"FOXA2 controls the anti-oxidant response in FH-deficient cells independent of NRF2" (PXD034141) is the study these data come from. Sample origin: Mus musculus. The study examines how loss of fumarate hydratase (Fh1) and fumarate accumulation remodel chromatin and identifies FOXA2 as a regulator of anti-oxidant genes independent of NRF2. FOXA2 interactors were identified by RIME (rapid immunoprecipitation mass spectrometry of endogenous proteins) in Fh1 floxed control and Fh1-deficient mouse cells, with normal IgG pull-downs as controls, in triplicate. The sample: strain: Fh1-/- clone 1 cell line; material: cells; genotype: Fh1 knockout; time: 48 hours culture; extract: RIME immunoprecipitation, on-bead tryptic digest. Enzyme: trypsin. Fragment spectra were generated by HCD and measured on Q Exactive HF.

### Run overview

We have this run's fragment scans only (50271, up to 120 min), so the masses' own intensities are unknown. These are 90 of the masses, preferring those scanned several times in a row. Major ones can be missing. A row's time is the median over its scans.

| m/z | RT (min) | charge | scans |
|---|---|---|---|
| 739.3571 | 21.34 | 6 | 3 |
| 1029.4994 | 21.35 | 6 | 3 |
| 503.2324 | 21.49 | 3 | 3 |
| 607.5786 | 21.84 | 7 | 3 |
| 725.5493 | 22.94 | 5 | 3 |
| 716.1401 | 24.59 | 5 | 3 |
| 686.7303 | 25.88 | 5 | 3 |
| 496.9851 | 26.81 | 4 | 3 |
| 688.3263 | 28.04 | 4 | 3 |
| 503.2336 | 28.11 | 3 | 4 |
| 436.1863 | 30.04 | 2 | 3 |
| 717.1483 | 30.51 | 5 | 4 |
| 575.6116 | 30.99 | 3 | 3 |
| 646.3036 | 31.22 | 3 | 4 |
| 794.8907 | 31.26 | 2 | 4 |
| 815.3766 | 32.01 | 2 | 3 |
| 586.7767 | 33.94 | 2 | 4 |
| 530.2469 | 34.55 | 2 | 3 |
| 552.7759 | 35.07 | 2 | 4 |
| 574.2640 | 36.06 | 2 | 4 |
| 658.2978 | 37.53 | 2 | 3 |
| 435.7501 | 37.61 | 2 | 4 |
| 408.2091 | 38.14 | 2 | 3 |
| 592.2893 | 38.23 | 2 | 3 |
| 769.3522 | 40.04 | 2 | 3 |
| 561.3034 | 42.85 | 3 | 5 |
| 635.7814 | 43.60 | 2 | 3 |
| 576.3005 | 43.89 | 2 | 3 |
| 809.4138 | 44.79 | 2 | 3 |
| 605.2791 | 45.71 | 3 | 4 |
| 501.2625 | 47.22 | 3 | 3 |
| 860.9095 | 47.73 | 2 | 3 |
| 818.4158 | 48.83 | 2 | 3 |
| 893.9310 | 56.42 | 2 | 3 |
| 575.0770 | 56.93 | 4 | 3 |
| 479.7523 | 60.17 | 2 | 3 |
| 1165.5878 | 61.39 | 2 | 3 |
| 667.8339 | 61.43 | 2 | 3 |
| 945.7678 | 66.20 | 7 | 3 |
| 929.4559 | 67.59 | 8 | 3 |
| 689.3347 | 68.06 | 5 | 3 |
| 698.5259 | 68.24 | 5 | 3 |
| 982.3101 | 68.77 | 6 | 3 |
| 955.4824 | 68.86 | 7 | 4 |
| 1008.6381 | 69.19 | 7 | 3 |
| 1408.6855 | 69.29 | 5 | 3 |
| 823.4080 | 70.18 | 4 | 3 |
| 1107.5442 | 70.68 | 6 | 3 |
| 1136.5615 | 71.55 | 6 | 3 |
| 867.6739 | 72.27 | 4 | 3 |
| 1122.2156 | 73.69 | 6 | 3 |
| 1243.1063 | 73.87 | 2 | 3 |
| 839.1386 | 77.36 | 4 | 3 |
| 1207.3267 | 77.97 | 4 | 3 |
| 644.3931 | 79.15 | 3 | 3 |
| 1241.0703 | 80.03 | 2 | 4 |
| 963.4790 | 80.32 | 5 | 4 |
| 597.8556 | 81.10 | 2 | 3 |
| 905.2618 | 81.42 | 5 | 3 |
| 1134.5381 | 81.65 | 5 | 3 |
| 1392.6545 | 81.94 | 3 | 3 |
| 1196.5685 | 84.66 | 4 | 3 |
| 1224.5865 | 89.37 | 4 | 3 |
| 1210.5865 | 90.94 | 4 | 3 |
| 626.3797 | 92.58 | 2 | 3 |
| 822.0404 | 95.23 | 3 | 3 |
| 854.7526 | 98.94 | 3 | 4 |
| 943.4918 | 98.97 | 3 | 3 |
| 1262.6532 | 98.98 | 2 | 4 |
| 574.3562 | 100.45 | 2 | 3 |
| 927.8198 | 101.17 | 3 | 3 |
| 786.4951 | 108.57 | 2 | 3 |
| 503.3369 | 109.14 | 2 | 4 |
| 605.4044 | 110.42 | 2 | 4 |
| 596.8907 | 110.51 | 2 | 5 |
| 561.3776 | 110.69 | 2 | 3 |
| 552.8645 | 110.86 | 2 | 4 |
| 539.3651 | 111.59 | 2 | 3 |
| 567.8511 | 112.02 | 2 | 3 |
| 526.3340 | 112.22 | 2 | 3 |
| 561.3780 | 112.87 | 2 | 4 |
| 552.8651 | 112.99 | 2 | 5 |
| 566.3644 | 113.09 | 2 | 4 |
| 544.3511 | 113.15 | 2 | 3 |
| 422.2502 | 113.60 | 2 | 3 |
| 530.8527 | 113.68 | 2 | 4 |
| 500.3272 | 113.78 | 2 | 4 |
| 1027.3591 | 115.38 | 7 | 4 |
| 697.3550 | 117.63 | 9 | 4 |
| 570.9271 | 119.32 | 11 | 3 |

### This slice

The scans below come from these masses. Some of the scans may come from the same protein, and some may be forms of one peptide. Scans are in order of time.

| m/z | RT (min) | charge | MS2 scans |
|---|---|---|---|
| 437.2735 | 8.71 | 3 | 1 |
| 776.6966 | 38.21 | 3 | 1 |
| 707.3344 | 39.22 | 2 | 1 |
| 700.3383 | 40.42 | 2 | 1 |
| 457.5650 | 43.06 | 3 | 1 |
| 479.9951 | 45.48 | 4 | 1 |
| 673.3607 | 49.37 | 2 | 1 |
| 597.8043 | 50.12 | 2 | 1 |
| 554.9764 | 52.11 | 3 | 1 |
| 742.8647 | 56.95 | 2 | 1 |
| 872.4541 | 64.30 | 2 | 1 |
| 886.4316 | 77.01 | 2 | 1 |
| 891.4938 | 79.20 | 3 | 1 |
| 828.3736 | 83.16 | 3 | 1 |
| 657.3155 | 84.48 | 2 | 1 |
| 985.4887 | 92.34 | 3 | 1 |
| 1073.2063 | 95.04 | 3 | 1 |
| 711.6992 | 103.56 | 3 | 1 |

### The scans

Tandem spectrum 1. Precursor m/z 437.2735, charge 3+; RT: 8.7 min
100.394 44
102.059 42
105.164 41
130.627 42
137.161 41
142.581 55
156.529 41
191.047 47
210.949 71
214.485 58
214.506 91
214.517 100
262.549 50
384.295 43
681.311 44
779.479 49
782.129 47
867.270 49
Peak annotations: -
Best candidate: no reliable match

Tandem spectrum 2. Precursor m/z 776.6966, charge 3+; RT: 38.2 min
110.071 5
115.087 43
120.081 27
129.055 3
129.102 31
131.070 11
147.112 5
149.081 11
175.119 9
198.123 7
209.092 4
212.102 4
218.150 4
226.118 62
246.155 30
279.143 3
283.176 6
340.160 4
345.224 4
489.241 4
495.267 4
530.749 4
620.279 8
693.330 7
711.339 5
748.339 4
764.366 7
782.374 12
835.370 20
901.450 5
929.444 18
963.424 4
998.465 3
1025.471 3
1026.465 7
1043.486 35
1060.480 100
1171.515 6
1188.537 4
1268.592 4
Peak annotations: 110.071 imm(H); 120.081 imm(F); 175.119 y1; 198.123 int. PQ-CO; 212.102 int. NP; 226.118 int. PQ; 246.155 y2; 340.160 int. NPQ; 489.241 y4; 530.749 y9++; 620.279 y5; 693.330 b7-H2O; 711.339 b7; 748.339 y6; 764.366 b8-H2O; 782.374 b8; 835.370 y7; 901.450 a9; 929.444 b9; 963.424 y8; 1025.471 b10-H2O; 1026.465 b10-NH3; 1043.486 b10; 1060.480 y9; 1171.515 y10-NH3; 1188.537 y10; 1268.592 b12
Best candidate: ASLNHSTAFNPQPQSQMQDAR
Reliability: confident

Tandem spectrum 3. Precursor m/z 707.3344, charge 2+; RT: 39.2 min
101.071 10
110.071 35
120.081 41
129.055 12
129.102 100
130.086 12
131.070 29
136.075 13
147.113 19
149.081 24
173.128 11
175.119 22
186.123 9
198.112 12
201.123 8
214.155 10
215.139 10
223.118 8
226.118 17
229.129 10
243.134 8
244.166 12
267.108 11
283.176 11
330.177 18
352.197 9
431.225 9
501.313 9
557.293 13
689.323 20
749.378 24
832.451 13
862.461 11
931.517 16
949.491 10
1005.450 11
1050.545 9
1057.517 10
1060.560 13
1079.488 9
Peak annotations: 175.119 y1; 749.378 y7; 862.461 y8; 949.491 y9; 1050.545 y10
Best candidate: ASGM(+15.99)TSLSAELSSR as its M+1 isotope
Reliability: fairly confident

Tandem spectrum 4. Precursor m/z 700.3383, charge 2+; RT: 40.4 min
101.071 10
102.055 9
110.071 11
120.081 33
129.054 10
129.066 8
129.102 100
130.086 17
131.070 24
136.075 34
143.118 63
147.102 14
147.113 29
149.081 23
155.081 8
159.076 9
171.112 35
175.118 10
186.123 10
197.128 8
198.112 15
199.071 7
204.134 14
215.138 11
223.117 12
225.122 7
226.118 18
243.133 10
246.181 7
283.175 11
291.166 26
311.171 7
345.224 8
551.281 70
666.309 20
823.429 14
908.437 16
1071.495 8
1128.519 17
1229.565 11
Peak annotations: 129.102 y1-H2O; 130.086 y1-NH3; 136.075 imm(Y); 143.118 a2; 147.113 y1; 159.076 int. TG; 171.112 b2; 186.123 y2-H2O; 204.134 y2; 291.166 y3; 311.171 b4-H2O; 551.281 y5; 666.309 y6; 908.437 y7; 1071.495 y8; 1128.519 y9; 1229.565 y10
Best candidate: AVTGYK(+114.03)DPYSGK
Reliability: fairly confident

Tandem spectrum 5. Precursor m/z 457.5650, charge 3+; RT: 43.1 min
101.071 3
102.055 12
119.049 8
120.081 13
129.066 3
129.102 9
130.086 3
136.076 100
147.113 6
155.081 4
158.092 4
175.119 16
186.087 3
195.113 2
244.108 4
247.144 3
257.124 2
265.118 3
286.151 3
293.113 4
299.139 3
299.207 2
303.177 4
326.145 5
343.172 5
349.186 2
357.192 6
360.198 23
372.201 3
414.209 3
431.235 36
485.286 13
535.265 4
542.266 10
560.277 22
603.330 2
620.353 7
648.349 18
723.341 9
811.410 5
Peak annotations: 101.071 imm(Q); 102.055 imm(E); 129.066 int. AG; 136.076 imm(Y); 158.092 y1-NH3; 175.119 y1; 186.087 int. GQ; 244.108 int. GW; 257.124 int. AGQ; 265.118 int. YE-CO; 286.151 y2-NH3; 293.113 int. YE; 303.177 y2; 343.172 y3-NH3; 357.192 int. GWL; 360.198 y3; 372.201 b3; 414.209 y4-NH3; 431.235 y4; 485.286 b4; 542.266 y5-H2O; 560.277 y5; 620.353 a5; 648.349 b5; 723.341 y6; 811.410 b6
Best candidate: KGWLYYEAGQR
Reliability: confident

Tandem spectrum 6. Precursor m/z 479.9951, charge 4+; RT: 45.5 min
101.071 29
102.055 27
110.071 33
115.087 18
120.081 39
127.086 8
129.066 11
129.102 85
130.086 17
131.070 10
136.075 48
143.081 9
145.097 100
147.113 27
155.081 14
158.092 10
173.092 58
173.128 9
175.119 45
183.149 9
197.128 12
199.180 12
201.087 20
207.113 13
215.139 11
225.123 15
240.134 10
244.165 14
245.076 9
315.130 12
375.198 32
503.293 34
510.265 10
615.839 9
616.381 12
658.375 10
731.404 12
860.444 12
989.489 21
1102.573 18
Peak annotations: 102.055 imm(E); 115.087 int. AA-CO; 143.081 int. AA; 145.097 a2; 155.081 b2-H2O; 158.092 y1-NH3; 173.092 b2; 175.119 y1; 201.087 int. AE; 245.076 int. ED; 315.130 int. AEN; 375.198 y3; 503.293 y4; 615.839 y10++; 616.381 y5; 860.444 y7; 989.489 y8; 1102.573 y9
Best candidate: TAAENAEKIEDELKAER
Reliability: confident

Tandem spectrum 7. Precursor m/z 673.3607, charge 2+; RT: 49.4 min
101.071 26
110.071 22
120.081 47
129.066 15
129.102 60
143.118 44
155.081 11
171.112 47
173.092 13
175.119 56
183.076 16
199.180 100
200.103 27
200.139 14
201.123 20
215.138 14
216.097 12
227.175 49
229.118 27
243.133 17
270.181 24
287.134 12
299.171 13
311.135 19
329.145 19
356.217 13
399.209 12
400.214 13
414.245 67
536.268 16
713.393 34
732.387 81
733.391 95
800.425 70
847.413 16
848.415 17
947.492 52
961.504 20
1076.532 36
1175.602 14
Peak annotations: 120.081 imm(F); 143.118 a2; 171.112 b2; 175.119 y1; 270.181 b3; 414.245 y4; 713.393 y6; 800.425 y7; 947.492 y8; 1076.532 y9; 1175.602 y10
Best candidate: GIVEFSGK(+114.03)PAAR
Reliability: fairly confident

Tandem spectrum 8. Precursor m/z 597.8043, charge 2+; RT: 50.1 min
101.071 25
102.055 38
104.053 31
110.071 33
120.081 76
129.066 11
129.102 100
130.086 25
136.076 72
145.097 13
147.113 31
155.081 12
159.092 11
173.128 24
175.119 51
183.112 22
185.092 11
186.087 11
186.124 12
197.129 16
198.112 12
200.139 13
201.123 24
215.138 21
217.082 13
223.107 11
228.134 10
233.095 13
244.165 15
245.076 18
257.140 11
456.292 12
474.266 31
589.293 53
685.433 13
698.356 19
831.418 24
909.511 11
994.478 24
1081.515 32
Peak annotations: 136.076 imm(Y); 173.128 a2; 175.119 y1; 183.112 b2-H2O; 201.123 b2; 474.266 y4; 589.293 y5; 831.418 y6; 994.478 y7; 1081.515 y8
Best candidate: ISYK(+114.03)DALDR
Reliability: fairly confident

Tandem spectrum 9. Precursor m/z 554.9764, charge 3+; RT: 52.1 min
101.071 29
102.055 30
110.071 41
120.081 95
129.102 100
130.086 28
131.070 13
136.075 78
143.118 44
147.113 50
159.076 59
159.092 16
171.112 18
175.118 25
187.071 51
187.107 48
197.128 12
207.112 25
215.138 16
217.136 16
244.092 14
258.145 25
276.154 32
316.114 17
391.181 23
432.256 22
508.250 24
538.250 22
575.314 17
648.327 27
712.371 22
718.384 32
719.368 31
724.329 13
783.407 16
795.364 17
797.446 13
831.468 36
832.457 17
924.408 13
Peak annotations: 110.071 imm(H); 175.118 y1; 258.145 int. VAS; 432.256 y4; 508.250 b4; 648.327 y6; 718.384 b6; 719.368 y7; 831.468 b7; 832.457 y8
Best candidate: HGK(+114.03)APILIATDVASR
Reliability: leaning

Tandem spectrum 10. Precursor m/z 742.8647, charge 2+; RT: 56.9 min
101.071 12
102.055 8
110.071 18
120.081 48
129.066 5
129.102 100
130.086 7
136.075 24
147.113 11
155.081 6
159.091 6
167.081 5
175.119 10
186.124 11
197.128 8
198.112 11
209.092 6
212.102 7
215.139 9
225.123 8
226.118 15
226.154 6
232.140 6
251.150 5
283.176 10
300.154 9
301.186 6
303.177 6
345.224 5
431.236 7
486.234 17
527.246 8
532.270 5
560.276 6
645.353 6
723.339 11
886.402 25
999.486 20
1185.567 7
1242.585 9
Relative to scan 5, the neutral mass is about 114.04 Da heavier. Shared peaks include scan 5's y1, y2, y4, y5 and y6. Moved by the same mass: that scan's b3 to 486.234.
Peak annotations: 101.071 imm(Q); 102.055 imm(E); 136.075 imm(Y); 159.091 imm(W); 175.119 y1; 215.139 a1; 300.154 b2; 303.177 y2; 431.236 y4; 486.234 b3; 560.276 y5; 723.339 y6; 886.402 y7; 999.486 y8; 1185.567 y9; 1242.585 y10
Best candidate: K(+114.03)GWLYYEAGQR
Reliability: fairly confident

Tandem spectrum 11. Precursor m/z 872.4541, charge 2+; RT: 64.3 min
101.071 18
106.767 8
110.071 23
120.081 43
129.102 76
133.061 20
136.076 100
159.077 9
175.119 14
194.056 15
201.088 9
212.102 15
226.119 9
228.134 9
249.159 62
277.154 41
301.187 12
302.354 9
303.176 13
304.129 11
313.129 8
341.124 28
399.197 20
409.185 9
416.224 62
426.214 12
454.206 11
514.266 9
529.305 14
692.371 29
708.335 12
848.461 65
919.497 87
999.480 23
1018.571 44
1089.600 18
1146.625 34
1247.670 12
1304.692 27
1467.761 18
Peak annotations: 136.076 imm(Y); 159.077 int. GT; 175.119 y1; 228.134 int. GAV; 249.159 a2; 277.154 b2; 399.197 y4-NH3; 416.224 y4; 529.305 y5; 692.371 y6; 708.335 b7-H2O; 848.461 y8; 919.497 y9; 1018.571 y10; 1089.600 y11; 1146.625 y12; 1247.670 y13; 1304.692 y14; 1467.761 y15
Best candidate: YLYGTGAVAGVYLPGSR
Reliability: confident

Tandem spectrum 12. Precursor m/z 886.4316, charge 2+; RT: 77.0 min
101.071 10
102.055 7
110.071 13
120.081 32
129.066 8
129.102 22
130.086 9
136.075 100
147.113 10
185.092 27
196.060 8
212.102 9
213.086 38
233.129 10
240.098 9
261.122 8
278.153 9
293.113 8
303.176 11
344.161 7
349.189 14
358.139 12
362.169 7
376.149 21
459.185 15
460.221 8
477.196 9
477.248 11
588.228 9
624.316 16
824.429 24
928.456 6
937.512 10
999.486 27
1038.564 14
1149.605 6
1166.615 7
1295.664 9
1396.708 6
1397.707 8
Peak annotations: 101.071 imm(Q); 102.055 imm(E); 120.081 imm(F); 129.102 y1-H2O; 130.086 y1-NH3; 136.075 imm(Y); 147.113 y1; 185.092 a2; 213.086 b2; 233.129 int. PY-CO; 261.122 int. PY; 278.153 y2; 344.161 int. PYT-H2O; 349.189 y3; 358.139 b3-H2O; 362.169 int. PYT; 376.149 b3; 459.185 b4-H2O; 460.221 y4-NH3; 477.196 b4; 477.248 y4; 588.228 b5-H2O; 624.316 y5; 824.429 y7; 937.512 y8; 1038.564 y9; 1166.615 y10; 1295.664 y11; 1396.708 y12; 1397.707 y12 M+1
Best candidate: DPYTEQTISLFQAMK
Reliability: confident

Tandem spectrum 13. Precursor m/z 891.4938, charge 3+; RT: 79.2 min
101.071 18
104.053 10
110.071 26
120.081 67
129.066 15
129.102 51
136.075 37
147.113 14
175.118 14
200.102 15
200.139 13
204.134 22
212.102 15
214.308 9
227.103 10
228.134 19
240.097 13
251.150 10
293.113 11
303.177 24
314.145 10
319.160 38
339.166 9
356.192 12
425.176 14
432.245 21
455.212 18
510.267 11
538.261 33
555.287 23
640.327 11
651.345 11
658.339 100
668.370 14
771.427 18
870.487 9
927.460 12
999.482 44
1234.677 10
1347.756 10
Peak annotations: -
Best candidate: none found

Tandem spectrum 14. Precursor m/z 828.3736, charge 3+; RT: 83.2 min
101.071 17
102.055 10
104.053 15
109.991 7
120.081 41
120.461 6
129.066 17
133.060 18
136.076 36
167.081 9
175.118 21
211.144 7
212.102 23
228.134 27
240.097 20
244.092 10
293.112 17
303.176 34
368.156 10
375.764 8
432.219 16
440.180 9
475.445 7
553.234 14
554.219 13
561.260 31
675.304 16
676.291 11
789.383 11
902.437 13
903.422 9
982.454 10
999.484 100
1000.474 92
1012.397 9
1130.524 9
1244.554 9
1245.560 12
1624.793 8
Peak annotations: -
Best candidate: no reliable match

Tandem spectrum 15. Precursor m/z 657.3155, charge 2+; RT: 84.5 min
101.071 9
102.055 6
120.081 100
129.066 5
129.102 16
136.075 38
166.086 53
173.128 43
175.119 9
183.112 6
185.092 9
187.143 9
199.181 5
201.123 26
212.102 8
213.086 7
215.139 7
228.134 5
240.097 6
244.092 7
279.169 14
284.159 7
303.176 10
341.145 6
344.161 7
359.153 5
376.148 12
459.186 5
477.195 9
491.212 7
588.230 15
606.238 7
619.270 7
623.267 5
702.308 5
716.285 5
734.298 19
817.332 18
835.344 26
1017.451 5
Against scan 12, this peptide measures about 458.23 Da lighter. The peaks in common include scan 12's b2, b3 and b4. Shifted by that mass: scan 12's y5 to 166.086 (y1 here).
Peak annotations: 101.071 imm(Q); 102.055 imm(E); 120.081 imm(F); 136.075 imm(Y); 166.086 y1; 173.128 int. IS-CO; 183.112 int. IS-H2O; 185.092 a2; 187.143 int. TI-CO; 201.123 int. IS; 213.086 b2; 215.139 int. TI; 279.169 y2; 341.145 int. TEQ-H2O; 359.153 int. TEQ; 376.148 b3; 459.186 b4-H2O; 477.195 b4; 491.212 int. PYTE; 588.230 b5-H2O; 606.238 b5; 619.270 int. PYTEQ; 716.285 b6-H2O; 734.298 b6; 817.332 b7-H2O; 835.344 b7; 1017.451 b9-H2O
Best candidate: DPYTEQTISLF
Reliability: confident

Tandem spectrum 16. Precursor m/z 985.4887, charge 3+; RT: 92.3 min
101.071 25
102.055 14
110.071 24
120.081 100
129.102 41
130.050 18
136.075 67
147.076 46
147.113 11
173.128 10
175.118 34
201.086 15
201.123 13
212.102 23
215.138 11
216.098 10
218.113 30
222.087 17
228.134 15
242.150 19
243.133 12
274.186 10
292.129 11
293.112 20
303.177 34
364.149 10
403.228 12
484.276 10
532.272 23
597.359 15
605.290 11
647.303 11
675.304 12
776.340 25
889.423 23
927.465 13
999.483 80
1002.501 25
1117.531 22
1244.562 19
Peak annotations: 101.071 a1; 102.055 imm(E); 120.081 imm(F); 136.075 imm(Y); 175.118 y1; 215.138 int. LE-CO; 228.134 int. LN; 242.150 b2; 243.133 int. LE; 274.186 y2; 293.112 int. EY; 364.149 int. TFD; 403.228 y3; 484.276 b4; 532.272 y4; 597.359 b5; 647.303 y5; 776.340 y6; 889.423 y7; 1002.501 y8; 1117.531 y9
Best candidate: QILEILNSTGVEYETFDILEDEEVR
Reliability: confident

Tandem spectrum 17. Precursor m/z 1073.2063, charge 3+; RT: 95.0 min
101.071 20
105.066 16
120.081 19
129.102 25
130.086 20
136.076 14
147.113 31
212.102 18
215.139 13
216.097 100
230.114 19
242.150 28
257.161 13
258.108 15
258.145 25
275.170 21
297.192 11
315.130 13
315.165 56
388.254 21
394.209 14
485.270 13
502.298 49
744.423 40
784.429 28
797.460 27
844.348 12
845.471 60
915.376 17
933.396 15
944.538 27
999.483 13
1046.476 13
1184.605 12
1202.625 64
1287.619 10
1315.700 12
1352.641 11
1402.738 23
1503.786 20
Peak annotations: 101.071 imm(Q); 129.102 y1-H2O; 130.086 y1-NH3; 147.113 y1; 215.139 int. LT; 216.097 b2; 230.114 int. QE-CO; 242.150 int. LQ; 257.161 y2-H2O; 258.108 int. QE; 258.145 y2-NH3; 275.170 y2; 315.130 int. QEG; 315.165 b3; 388.254 y3; 485.270 y4-NH3; 502.298 y4; 744.423 y5; 844.348 b8-H2O; 845.471 y6; 933.396 b9; 944.538 y7; 1046.476 b10; 1184.605 y9-H2O; 1202.625 y9; 1287.619 b12; 1315.700 y10; 1402.738 y11; 1503.786 y12
Best candidate: SQVMDEATALQLQEGLTSIEEVTK(+114.03)NLQK
Reliability: fairly confident

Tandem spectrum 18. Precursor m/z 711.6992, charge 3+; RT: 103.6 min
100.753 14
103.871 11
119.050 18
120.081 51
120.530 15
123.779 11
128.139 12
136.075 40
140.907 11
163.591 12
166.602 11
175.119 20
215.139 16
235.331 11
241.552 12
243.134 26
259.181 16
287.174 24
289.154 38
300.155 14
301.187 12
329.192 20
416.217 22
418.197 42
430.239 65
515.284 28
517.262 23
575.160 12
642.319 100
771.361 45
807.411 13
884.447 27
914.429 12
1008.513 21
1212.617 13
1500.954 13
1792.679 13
Peak annotations: 120.081 imm(F); 136.075 imm(Y); 175.119 y1; 215.139 int. LT; 243.134 int. LE; 289.154 b2; 329.192 y3; 418.197 b3; 430.239 y4; 517.262 b4; 642.319 y6; 771.361 y7; 884.447 y8; 1212.617 y12
Best candidate: (+27.99)-FLEVQYLTGGLIEPDTPGR
Reliability: fairly confident

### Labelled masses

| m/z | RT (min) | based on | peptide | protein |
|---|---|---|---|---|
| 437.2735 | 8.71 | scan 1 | unassigned | - |
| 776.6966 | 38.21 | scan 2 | ASLNHSTAFNPQPQSQMQDAR | Runx1 |
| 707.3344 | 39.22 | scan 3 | ASGM(+15.99)TSLSAELSSR as its M+1 isotope | Runx1 |
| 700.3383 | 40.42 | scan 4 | AVTGYK(+114.03)DPYSGK | Plec |
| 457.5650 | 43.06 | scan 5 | KGWLYYEAGQR | Plec |
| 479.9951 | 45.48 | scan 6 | TAAENAEKIEDELKAER | Lrrfip2 |
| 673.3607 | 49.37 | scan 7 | GIVEFSGK(+114.03)PAAR | Nono |
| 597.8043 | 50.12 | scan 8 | ISYK(+114.03)DALDR | Plec |
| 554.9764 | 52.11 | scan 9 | HGK(+114.03)APILIATDVASR (uncertain) | Ddx5, if the peptide is right |
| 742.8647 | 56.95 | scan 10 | K(+114.03)GWLYYEAGQR | Plec |
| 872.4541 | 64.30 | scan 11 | YLYGTGAVAGVYLPGSR | Plec |
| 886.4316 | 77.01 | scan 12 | DPYTEQTISLFQAMK | Plec |
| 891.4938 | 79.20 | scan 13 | unassigned | - |
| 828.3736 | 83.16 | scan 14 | unassigned | - |
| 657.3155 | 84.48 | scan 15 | DPYTEQTISLF | Plec |
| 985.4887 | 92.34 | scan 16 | QILEILNSTGVEYETFDILEDEEVR | Glrx3 |
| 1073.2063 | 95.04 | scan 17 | SQVMDEATALQLQEGLTSIEEVTK(+114.03)NLQK | Plec |
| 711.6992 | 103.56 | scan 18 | (+27.99)-FLEVQYLTGGLIEPDTPGR | Plec |

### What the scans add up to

- Scans 2 and 3: 2 peptides of Runt-related transcription factor 1 (Runx1, Q03347). These scans cover residues 224-244 and 280-293 of its 451 residues.
- Scans 4, 5, 8, 10, 11, 12, 15, 17 and 18: 8 peptides of Plectin (Plec, Q9QXS1). These scans cover residues 3829-3845, 3917-3931, 4044-4071, 4154-4165, 4520-4549 and 4588-4596 of its 4691 residues.